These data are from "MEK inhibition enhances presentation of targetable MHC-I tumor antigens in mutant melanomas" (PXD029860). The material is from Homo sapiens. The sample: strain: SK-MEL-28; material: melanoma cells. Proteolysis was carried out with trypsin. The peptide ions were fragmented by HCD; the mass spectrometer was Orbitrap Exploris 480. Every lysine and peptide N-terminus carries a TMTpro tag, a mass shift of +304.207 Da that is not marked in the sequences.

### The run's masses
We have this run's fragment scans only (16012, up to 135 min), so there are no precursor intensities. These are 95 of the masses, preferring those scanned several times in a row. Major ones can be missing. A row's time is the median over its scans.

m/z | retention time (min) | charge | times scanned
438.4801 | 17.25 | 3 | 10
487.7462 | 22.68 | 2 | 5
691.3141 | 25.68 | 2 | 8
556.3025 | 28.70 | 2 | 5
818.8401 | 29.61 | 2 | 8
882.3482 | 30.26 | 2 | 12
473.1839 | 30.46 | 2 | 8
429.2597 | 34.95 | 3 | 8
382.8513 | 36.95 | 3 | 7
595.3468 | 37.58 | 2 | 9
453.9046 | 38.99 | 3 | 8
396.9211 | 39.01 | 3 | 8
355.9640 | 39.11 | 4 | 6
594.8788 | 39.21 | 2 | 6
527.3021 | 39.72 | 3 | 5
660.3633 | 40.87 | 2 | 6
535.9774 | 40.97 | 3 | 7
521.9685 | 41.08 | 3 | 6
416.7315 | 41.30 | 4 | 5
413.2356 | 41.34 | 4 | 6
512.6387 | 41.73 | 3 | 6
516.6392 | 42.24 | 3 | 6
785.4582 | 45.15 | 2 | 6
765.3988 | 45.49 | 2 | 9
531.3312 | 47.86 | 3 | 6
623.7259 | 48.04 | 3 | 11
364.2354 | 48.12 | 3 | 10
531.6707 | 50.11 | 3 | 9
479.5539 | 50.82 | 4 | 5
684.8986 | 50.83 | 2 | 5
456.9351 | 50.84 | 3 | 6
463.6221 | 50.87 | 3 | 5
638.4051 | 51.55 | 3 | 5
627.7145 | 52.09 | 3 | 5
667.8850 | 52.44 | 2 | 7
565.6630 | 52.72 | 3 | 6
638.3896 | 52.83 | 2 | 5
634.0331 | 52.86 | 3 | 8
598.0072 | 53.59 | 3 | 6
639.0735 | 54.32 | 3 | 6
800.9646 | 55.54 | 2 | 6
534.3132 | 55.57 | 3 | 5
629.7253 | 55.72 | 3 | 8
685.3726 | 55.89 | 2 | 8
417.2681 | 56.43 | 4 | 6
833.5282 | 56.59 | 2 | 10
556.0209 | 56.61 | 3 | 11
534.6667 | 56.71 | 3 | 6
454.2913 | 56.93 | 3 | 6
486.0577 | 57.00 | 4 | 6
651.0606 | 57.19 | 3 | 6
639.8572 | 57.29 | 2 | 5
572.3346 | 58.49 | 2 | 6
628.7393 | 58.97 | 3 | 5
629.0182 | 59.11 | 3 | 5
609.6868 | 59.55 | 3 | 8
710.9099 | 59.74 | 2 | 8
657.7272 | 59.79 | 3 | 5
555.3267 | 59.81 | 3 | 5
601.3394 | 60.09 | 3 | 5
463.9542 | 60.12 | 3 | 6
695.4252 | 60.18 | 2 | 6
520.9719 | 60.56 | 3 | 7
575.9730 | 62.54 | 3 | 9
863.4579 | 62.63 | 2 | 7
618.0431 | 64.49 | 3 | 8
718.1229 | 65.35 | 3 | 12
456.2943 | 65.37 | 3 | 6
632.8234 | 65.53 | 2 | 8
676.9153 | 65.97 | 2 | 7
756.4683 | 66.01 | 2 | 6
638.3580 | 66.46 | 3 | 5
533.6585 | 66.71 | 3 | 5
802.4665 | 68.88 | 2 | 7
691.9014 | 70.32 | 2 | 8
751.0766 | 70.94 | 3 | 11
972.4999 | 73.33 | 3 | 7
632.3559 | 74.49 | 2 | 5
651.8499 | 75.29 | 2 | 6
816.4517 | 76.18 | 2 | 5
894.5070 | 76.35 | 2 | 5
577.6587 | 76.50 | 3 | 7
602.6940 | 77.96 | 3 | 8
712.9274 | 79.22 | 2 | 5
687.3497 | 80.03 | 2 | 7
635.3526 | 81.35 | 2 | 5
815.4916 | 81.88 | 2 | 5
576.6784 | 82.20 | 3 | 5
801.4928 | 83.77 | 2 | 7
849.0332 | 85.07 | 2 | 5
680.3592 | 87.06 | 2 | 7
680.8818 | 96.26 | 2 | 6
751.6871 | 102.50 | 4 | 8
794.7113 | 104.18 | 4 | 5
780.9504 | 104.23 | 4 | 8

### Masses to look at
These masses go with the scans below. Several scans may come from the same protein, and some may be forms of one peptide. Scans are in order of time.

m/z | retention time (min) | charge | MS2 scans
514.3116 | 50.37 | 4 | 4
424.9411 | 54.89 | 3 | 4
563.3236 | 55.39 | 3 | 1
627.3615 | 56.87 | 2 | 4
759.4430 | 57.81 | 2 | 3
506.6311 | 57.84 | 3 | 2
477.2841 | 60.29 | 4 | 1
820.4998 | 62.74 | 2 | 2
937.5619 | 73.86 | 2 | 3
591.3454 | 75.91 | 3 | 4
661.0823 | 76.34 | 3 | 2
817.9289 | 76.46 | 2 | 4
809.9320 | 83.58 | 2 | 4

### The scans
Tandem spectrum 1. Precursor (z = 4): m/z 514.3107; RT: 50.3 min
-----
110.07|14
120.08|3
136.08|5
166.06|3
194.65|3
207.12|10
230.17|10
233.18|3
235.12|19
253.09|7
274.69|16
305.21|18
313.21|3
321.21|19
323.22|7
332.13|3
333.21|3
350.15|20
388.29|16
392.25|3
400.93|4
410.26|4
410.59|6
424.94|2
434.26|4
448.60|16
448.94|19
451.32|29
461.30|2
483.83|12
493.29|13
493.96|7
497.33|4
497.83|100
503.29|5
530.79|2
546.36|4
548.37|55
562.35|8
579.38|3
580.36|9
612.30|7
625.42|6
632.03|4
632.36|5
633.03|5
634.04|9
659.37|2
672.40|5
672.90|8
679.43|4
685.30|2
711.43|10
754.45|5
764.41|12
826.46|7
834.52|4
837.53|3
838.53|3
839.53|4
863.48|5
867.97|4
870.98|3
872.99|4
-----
Proposed peptide: GSLKPHDYPK - firm, 99%
Peak annotations:
110.07	imm H
136.08	imm Y
207.12	int. PH-CO
235.12	int. PH
253.09	int. HD
274.69	y2++
305.21	tag ion
350.15	int. PHD
410.26	b6+++
410.59	b6+++ M+1
448.60	b7+++
448.94	b7+++ M+1
451.32	y1
497.83	b4++
530.79	y6++
546.36	b5++
548.37	y2
562.35	b3
672.40	b7++
672.90	b7++ M+1
711.43	y3
826.46	y4

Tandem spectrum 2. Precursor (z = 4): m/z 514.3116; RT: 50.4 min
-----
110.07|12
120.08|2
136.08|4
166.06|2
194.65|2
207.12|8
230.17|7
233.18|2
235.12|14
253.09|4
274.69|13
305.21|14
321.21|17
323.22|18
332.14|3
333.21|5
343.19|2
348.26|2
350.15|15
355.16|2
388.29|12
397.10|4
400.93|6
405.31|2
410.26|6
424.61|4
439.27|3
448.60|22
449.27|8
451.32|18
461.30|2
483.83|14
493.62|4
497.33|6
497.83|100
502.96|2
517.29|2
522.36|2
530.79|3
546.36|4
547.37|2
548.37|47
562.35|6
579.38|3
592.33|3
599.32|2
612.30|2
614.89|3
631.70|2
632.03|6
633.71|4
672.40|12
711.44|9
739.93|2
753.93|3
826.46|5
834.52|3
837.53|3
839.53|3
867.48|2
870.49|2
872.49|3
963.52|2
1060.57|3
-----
The same precursor as scan 1 and at about the same time. Recurring here: scan 1's b7++, b7+++, y1, y2, y2++, y3, y4 and y6++.
Proposed peptide: GSLKPHDYPK - firm, 99%
Peak annotations:
110.07	imm H
136.08	imm Y
207.12	int. PH-CO
235.12	int. PH
253.09	int. HD
274.69	y2++
305.21	tag ion
350.15	int. PHD
410.26	b6+++
448.60	b7+++
449.27	b2
451.32	y1
497.83	b4++
502.96	b8+++
530.79	y6++
546.36	b5++
548.37	y2
562.35	b3
614.89	b6++
672.40	b7++
711.44	y3
753.93	b8++
826.46	y4
963.52	y5
1060.57	y6

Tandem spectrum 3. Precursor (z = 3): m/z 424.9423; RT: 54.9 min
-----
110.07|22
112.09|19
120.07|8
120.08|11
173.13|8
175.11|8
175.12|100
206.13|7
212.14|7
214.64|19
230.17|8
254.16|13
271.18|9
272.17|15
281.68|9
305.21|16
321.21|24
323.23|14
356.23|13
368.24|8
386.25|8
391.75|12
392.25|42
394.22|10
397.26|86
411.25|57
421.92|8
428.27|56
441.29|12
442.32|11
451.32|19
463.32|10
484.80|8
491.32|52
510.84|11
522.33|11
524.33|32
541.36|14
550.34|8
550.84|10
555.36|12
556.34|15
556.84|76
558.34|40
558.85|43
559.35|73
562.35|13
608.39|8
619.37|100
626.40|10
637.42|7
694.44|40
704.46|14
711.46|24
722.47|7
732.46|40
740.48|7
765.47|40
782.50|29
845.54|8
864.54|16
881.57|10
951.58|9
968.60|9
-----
Proposed peptide: SVAGLLPRR - firm, 99%
Peak annotations:
112.09	imm R-NH3
175.12	y1
206.13	y3-NH3++
214.64	y3++
254.16	int. PR
271.18	y4++
305.21	tag ion
356.23	y6++
391.75	y7++
392.25	b1
411.25	y3-NH3
428.27	y3
441.29	y8++
463.32	a2
491.32	b2
524.33	y4-NH3
541.36	y4
562.35	b3
619.37	b4
637.42	y5-NH3
694.44	y6-NH3
704.46	a5
711.46	y6
732.46	b5
765.47	y7-NH3
782.50	y7
845.54	b6
864.54	y8-NH3
881.57	y8

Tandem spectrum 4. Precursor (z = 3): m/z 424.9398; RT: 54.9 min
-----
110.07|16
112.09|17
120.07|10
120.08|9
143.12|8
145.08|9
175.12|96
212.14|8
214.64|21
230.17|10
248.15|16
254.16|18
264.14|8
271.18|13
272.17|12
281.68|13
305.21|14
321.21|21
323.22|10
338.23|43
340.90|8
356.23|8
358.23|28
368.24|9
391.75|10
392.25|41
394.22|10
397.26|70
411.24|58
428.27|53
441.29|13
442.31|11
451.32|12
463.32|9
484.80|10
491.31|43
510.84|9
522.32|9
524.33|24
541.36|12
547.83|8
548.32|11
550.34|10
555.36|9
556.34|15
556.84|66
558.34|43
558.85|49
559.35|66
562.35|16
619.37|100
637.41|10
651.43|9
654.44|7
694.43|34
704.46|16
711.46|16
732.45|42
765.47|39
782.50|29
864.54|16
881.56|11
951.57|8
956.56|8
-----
The same precursor as scan 3 and at about the same time. Recurring here: that scan's y4, y4++, y6, y6++, y7, y7++, y8 and y8++.
Proposed peptide: SVAGLLPRR - firm, 99%
Peak annotations:
112.09	imm R-NH3
175.12	y1
214.64	y3++
254.16	int. PR
271.18	y4++
305.21	tag ion
356.23	y6++
391.75	y7++
392.25	b1
411.24	y3-NH3
428.27	y3
441.29	y8++
463.32	a2
491.31	b2
524.33	y4-NH3
541.36	y4
562.35	b3
619.37	b4
637.41	y5-NH3
654.44	y5
694.43	y6-NH3
704.46	a5
711.46	y6
732.45	b5
765.47	y7-NH3
782.50	y7
864.54	y8-NH3
881.56	y8

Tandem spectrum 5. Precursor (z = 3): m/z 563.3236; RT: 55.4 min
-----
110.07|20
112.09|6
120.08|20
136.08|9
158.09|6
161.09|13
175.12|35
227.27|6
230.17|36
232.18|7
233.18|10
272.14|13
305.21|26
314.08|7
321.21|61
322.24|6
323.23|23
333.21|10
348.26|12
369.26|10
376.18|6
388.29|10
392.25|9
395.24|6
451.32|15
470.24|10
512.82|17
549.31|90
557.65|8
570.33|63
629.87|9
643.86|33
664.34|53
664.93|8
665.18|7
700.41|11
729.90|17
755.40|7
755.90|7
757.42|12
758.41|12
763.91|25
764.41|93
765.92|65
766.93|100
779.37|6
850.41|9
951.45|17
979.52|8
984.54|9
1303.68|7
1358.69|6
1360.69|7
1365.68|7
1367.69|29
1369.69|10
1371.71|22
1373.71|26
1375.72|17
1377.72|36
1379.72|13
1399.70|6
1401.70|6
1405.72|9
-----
Proposed peptide: KTADDFLNR - firm, 99%
Peak annotations:
112.09	imm R-NH3
120.08	imm F
158.09	y1-NH3
175.12	y1
272.14	y2-NH3
305.21	tag ion
369.26	b1++
376.18	int. DFL
512.82	b4++
549.31	y4
557.65	precursor-NH3+++
570.33	b5++
643.86	b6++
664.34	y5
700.41	b7++
779.37	y6
850.41	y7
951.45	y8

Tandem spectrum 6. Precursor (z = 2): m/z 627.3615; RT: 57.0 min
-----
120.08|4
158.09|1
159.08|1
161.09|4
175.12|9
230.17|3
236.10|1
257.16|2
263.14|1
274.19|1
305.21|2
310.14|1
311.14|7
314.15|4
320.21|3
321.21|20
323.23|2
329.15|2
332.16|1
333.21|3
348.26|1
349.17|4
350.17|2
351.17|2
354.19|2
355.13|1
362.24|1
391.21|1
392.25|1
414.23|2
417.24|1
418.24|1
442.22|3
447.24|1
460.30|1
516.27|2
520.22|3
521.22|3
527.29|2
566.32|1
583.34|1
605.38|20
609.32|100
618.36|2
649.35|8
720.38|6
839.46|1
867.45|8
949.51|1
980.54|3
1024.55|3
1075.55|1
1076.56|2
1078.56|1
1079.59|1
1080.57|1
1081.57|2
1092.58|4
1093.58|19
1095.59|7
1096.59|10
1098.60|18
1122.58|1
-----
Proposed peptide: GTADAFIVR - firm, 99%
Peak annotations:
120.08	imm F
158.09	y1-NH3
175.12	y1
257.16	y2-NH3
274.19	y2
305.21	tag ion
362.24	b1
605.38	y5
618.36	precursor-H2O++
649.35	b4
720.38	b5
839.46	a6
867.45	b6
980.54	b7

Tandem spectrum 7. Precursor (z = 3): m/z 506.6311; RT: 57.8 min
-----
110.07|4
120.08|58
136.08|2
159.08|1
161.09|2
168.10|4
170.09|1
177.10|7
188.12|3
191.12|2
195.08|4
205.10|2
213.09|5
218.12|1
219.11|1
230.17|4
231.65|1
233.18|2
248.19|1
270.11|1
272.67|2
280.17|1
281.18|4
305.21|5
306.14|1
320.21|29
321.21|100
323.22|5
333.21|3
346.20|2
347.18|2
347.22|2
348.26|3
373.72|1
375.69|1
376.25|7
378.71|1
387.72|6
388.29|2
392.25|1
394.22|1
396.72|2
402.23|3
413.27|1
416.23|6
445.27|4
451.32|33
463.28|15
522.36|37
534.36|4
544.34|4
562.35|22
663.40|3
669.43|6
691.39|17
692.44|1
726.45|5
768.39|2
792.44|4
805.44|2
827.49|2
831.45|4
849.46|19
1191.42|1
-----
Proposed peptide: ASVETGFAK - firm, 99%
Peak annotations:
120.08	imm F
159.08	int. TG
177.10	int. GF-CO
191.12	int. FA-CO
205.10	int. GF
219.11	int. FA
305.21	tag ion
306.14	int. TGF
348.26	a1
376.25	b1
445.27	b2-H2O
451.32	y1
463.28	b2
522.36	y2
534.36	a3
544.34	b3-H2O
562.35	b3
663.40	a4
669.43	y3
691.39	b4
726.45	y4
792.44	b5
827.49	y5
831.45	b6-H2O
849.46	b6

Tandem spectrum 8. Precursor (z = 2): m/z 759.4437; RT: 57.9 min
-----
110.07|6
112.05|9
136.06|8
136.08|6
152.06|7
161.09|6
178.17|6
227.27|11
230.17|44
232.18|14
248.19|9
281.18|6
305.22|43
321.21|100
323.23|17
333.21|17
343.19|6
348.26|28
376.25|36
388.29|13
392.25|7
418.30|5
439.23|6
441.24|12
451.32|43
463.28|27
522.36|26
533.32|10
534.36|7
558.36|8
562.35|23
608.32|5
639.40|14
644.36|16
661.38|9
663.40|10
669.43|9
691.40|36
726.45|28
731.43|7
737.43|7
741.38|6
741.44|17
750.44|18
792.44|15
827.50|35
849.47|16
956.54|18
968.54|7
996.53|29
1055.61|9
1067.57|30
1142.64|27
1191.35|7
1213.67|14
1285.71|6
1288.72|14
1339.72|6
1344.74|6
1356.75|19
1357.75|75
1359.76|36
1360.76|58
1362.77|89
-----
Same neutral mass as scan 7, at another charge and at about the same time. The peaks in common include that scan's b4, b5, b6, y1, y2, y3, y4 and y5.
Proposed peptide: ASVETGFAK - firm, 99%
Peak annotations:
305.22	tag ion
348.26	a1
376.25	b1
451.32	y1
463.28	b2
522.36	y2
534.36	a3
562.35	b3
663.40	a4
669.43	y3
691.40	b4
726.45	y4
750.44	precursor-H2O++
792.44	b5
827.50	y5
849.47	b6
956.54	y6
968.54	a7
996.53	b7
1055.61	y7
1067.57	b8
1142.64	y8

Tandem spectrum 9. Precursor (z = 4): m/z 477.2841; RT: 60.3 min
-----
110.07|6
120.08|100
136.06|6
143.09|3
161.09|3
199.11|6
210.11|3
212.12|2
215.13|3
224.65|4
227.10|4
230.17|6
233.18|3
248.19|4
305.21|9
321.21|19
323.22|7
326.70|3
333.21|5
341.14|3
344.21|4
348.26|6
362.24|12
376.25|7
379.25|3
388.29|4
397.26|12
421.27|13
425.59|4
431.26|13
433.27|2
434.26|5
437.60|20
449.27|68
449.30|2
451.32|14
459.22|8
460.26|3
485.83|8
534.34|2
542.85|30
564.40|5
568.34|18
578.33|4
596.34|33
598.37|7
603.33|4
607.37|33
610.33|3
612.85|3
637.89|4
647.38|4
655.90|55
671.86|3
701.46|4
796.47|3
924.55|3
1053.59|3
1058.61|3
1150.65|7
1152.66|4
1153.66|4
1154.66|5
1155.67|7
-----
Proposed peptide: GSFPENLRHLK - firm, 99%
Peak annotations:
110.07	imm H
120.08	imm F
199.11	int. PE-CO
227.10	int. PE
305.21	tag ion
341.14	int. PEN
362.24	b1
421.27	a2
431.26	b2-H2O
437.60	y8+++
449.27	b2
451.32	y1
485.83	y5++
534.34	y6-NH3++
542.85	y6++
564.40	y2
568.34	a3
578.33	b3-H2O
596.34	b3
598.37	y7-H2O++
603.33	b8++
607.37	y7++
610.33	int. PENLR
647.38	y8-NH3++
655.90	y8++
671.86	b9++
701.46	y3

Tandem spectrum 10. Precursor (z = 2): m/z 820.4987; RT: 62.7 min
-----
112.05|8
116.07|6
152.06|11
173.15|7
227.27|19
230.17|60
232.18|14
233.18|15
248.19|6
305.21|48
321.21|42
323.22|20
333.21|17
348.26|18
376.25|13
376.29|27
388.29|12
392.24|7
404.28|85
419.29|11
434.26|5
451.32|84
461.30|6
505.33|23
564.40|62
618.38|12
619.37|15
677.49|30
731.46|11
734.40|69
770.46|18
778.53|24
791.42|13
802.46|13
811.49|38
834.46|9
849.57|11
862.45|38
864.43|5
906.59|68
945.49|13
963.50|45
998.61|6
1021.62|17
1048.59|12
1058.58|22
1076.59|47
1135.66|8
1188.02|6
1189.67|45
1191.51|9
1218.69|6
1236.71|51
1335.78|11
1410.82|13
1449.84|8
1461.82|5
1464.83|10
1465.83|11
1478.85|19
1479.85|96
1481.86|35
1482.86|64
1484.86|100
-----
Proposed peptide: ISNDGATILK - good, 95%
Peak annotations:
305.21	tag ion
451.32	y1
505.33	b2
564.40	y2
619.37	b3
677.49	y3
734.40	b4
778.53	y4
791.42	b5
811.49	precursor-H2O++
834.46	a6
849.57	y5
862.45	b6
906.59	y6
945.49	b7-H2O
963.50	b7
1021.62	y7
1048.59	a8
1058.58	b8-H2O
1076.59	b8
1135.66	y8
1189.67	b9

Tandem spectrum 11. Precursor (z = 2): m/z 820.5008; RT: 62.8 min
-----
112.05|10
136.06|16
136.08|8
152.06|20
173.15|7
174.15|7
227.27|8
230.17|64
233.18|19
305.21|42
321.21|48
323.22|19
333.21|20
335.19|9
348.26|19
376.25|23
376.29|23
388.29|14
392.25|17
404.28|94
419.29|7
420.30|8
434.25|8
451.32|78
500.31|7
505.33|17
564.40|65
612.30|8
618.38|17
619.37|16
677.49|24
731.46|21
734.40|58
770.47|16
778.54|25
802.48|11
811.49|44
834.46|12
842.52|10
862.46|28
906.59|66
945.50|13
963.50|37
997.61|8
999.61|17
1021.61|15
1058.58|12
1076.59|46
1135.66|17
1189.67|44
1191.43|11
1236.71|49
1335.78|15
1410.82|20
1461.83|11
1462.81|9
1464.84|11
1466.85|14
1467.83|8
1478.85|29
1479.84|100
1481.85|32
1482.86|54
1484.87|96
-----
The same precursor as scan 10 and at about the same time. Shared peaks include that scan's b9, y1, y2, y3, y4, y6, y7 and y8.
Proposed peptide: ISNDGATILK - good, 90%; SINDGATILK - speculative, 5%
The order of two neighbouring residues is in doubt.
Peak annotations (first sequence):
305.21	tag ion
451.32	y1
505.33	b2
564.40	y2
619.37	b3
677.49	y3
734.40	b4
778.54	y4
811.49	precursor-H2O++
834.46	a6
862.46	b6
906.59	y6
945.50	b7-H2O
963.50	b7
1021.61	y7
1058.58	b8-H2O
1076.59	b8
1135.66	y8
1189.67	b9

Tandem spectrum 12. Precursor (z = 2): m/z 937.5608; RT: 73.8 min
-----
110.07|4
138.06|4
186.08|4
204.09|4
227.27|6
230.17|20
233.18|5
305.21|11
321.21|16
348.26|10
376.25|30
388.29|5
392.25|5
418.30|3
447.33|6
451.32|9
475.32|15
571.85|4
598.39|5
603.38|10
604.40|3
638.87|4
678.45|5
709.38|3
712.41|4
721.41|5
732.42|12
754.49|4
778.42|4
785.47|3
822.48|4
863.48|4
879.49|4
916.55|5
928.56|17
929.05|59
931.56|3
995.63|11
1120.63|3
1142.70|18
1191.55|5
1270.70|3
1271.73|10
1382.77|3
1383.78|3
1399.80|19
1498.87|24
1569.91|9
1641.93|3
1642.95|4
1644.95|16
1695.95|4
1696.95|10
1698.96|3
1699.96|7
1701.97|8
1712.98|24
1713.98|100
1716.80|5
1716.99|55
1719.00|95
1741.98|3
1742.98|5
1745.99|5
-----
Proposed peptide: AVQEFGLARFK - firm, 99%
Peak annotations:
305.21	tag ion
348.26	a1
376.25	b1
447.33	a2
451.32	y1
475.32	b2
571.85	y7++
598.39	y2
603.38	b3
638.87	b9++
712.41	b10++
732.42	b4
754.49	y3
879.49	b5
928.56	precursor-H2O++
929.05	precursor-NH3++
995.63	y6
1120.63	b8
1142.70	y7
1271.73	y8
1382.77	y9-NH3
1383.78	y9-NH3 M+1
1399.80	y9
1498.87	y10

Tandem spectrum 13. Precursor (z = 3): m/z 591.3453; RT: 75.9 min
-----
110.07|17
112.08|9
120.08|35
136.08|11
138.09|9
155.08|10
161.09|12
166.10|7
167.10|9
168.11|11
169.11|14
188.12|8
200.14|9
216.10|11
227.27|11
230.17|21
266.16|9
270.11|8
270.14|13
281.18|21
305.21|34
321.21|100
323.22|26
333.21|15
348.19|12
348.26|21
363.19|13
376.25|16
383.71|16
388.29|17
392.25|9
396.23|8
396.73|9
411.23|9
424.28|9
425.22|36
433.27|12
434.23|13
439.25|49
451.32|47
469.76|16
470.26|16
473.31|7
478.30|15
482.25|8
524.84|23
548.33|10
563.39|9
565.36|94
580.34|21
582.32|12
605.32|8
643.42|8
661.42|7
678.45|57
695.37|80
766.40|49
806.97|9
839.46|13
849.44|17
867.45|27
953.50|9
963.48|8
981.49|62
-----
Proposed peptide: AGFDATNILNK - firm, 99%
Peak annotations:
120.08	imm F
216.10	int. TN
305.21	tag ion
348.26	a1
376.25	b1
433.27	b2
451.32	y1
548.33	y2-NH3
565.36	y2
580.34	b3
661.42	y3-NH3
678.45	y3
695.37	b4
766.40	b5
839.46	a6
849.44	b6-H2O
867.45	b6
953.50	a7
963.48	b7-H2O
981.49	b7

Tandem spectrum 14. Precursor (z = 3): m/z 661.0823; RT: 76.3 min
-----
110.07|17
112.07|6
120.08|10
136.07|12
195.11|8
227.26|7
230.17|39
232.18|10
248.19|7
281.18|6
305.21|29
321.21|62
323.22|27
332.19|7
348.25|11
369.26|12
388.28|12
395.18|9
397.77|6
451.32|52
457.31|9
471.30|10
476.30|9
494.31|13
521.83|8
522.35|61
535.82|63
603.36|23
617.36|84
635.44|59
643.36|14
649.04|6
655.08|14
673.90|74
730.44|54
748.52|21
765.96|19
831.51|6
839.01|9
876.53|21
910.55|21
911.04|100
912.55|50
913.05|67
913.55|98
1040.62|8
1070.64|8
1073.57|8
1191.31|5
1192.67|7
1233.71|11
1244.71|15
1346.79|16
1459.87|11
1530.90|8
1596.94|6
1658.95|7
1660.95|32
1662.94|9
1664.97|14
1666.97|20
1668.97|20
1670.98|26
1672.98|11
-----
Proposed peptide: KGFEYILAK - firm, 99%
Peak annotations:
120.08	imm F
136.07	imm Y
305.21	tag ion
369.26	b1++
397.77	b2++
451.32	y1
471.30	b3++
522.35	y2
535.82	b4++
617.36	b5++
635.44	y3
655.08	precursor-H2O+++
673.90	b6++
730.44	b7++
748.52	y4
765.96	b8++
1040.62	y6
1070.64	b4
1233.71	b5
1244.71	y8
1346.79	b6
1459.87	b7
1530.90	b8

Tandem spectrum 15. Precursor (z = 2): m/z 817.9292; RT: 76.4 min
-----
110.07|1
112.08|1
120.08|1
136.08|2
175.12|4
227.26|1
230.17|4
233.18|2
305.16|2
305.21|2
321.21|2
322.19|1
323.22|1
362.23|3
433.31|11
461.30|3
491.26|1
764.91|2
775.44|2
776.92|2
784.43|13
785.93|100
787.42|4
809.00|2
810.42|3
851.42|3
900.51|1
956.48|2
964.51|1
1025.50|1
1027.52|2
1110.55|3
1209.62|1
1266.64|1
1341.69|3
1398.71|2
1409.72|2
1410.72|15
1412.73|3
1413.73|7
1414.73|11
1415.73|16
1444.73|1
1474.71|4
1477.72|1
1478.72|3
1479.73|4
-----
Proposed peptide: GVM(ox)AGDIYSVFR - firm, 99%
Peak annotations:
120.08	imm F
136.08	imm Y
175.12	y1
305.16	y2-NH3
305.21	tag ion
322.19	y2
362.23	b1
433.31	a2
461.30	b2
491.26	y4-NH3
784.43	y6
785.93	precursor-CH4SO++
787.42	b6-CH4SO
851.42	b6
900.51	b7-CH4SO
956.48	y8
964.51	b7
1027.52	y9
1110.55	y10-CH4SO
1209.62	y11-CH4SO

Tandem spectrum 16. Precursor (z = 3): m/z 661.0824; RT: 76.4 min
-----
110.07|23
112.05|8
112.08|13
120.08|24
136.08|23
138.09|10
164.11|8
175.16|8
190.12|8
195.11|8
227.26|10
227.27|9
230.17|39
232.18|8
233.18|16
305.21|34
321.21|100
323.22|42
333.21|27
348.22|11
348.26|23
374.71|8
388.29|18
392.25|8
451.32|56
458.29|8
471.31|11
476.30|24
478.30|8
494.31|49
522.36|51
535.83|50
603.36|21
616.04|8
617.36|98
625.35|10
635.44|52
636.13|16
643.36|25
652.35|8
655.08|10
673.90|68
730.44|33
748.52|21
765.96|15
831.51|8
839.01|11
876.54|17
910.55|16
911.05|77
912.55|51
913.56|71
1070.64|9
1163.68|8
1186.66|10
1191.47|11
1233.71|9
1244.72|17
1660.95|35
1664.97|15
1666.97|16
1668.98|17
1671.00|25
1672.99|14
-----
Same precursor as scan 14 and at about the same time. Shared peaks include that scan's b6++, b7++, b8++, y1, y2, y3, y4 and y8.
Proposed peptide: KGFEYILAK - firm, 99%
Peak annotations:
120.08	imm F
136.08	imm Y
305.21	tag ion
451.32	y1
471.31	b3++
522.36	y2
535.83	b4++
617.36	b5++
635.44	y3
655.08	precursor-H2O+++
673.90	b6++
730.44	b7++
748.52	y4
765.96	b8++
1070.64	b4
1233.71	b5
1244.72	y8

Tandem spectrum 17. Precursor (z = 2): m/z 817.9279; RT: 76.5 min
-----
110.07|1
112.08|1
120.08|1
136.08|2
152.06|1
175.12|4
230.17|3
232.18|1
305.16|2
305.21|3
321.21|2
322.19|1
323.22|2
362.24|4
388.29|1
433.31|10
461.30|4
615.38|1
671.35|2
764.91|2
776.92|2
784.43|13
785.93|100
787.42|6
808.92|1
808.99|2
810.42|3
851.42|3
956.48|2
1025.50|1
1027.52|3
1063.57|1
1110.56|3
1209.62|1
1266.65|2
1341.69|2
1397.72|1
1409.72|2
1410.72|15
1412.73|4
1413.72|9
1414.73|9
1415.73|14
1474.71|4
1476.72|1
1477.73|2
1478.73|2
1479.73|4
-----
Same precursor as scan 15 and at about the same time. Recurring here: that scan's b1, b2, b6, y1, y2, y6, y8 and y9.
Proposed peptide: GVM(ox)AGDIYSVFR - firm, 99%
Peak annotations:
120.08	imm F
136.08	imm Y
175.12	y1
305.16	y2-NH3
305.21	tag ion
322.19	y2
362.24	b1
433.31	a2
461.30	b2
615.38	b4-CH4SO
671.35	y5
784.43	y6
785.93	precursor-CH4SO++
787.42	b6-CH4SO
808.92	precursor-H2O++
851.42	b6
956.48	y8
1027.52	y9
1063.57	b8-CH4SO
1110.56	y10-CH4SO
1209.62	y11-CH4SO

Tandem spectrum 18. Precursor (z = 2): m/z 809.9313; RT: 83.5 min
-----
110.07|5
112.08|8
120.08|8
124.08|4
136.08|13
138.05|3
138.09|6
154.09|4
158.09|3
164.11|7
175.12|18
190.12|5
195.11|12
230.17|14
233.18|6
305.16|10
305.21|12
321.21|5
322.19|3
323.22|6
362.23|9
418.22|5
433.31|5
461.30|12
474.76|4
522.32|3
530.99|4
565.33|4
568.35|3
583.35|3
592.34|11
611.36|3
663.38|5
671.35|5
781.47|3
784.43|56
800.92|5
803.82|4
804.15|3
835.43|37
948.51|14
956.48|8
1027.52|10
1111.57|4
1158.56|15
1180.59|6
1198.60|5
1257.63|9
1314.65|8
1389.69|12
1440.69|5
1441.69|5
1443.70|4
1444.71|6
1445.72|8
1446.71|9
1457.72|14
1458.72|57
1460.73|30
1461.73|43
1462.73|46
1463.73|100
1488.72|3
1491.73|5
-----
Compared with scan 17, the neutral mass is about 15.99 Da lighter. The peaks in common include scan 17's b1, b2, y1, y2, y5, y6, y8 and y9. Moved by the same mass: scan 17's b6 to 835.43.
Proposed peptide: GVMAGDIYSVFR - firm, 99%
Peak annotations:
120.08	imm F
136.08	imm Y
158.09	y1-NH3
175.12	y1
305.16	y2-NH3
305.21	tag ion
322.19	y2
362.23	b1
433.31	a2
461.30	b2
592.34	b3
663.38	b4
671.35	y5
784.43	y6
800.92	precursor-H2O++
835.43	b6
948.51	b7
956.48	y8
1027.52	y9
1111.57	b8
1158.56	y10
1180.59	b9-H2O
1198.60	b9
1257.63	y11

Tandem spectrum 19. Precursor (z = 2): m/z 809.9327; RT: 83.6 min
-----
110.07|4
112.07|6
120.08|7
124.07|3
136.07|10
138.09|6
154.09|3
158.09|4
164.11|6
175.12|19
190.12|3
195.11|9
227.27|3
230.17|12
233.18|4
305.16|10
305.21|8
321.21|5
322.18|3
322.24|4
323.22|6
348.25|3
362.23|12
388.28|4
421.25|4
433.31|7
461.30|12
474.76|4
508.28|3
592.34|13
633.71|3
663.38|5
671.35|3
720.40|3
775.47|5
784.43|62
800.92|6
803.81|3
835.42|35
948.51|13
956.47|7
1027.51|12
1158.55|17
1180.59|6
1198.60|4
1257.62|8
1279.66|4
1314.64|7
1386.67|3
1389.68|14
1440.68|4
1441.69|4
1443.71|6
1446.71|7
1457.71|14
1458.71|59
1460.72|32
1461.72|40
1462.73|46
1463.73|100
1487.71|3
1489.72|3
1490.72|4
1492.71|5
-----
Same precursor as scan 18 and at about the same time. Recurring here: scan 18's y1, y2, y5, y6, y8, y9, y10 and y11.
Proposed peptide: GVMAGDIYSVFR - firm, 99%
Peak annotations:
120.08	imm F
136.07	imm Y
158.09	y1-NH3
175.12	y1
305.16	y2-NH3
305.21	tag ion
322.18	y2
362.23	b1
421.25	y3
433.31	a2
461.30	b2
508.28	y4
592.34	b3
663.38	b4
671.35	y5
720.40	b5
784.43	y6
800.92	precursor-H2O++
835.42	b6
948.51	b7
956.47	y8
1027.51	y9
1158.55	y10
1180.59	b9-H2O
1198.60	b9
1257.62	y11
1279.66	b10-H2O

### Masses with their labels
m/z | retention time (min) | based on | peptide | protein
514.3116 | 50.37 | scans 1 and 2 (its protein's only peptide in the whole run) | GSLKPHDYPK | PHYH (rests on one peptide)
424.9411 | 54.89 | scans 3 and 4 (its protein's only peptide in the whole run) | SVAGLLPRR | TMEM87B (rests on one peptide)
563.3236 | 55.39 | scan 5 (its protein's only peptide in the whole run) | KTADDFLNR | CCNH (rests on one peptide)
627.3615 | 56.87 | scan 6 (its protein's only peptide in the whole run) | GTADAFIVR | IGF2R (rests on one peptide)
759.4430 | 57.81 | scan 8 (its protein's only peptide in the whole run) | ASVETGFAK | AIFM2 (rests on one peptide)
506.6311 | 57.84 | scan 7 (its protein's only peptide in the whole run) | ASVETGFAK | AIFM2 (rests on one peptide)
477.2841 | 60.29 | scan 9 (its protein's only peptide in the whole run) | GSFPENLRHLK | CD74 (rests on one peptide)
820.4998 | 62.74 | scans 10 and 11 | ISNDGATILK | CCT7
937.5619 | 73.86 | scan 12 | AVQEFGLARFK | PRELID1
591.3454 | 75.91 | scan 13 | AGFDATNILNK | CCT7
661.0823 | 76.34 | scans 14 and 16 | KGFEYILAK | PRELID1
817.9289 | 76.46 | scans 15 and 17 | GVM(ox)AGDIYSVFR | PLIN2
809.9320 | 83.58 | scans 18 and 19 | GVMAGDIYSVFR | PLIN2

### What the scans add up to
- Scans 10, 11 and 13: 2 peptides of T-complex protein 1 subunit eta (CCT7, Q99832). These scans cover residues 58-67 and 453-463 of its 543 residues.
- Scans 12, 14 and 16: 2 peptides of PRELI domain-containing protein 1, mitochondrial (PRELID1, Q9Y255). These scans cover residues 142-152 and 160-168 of its 219 residues.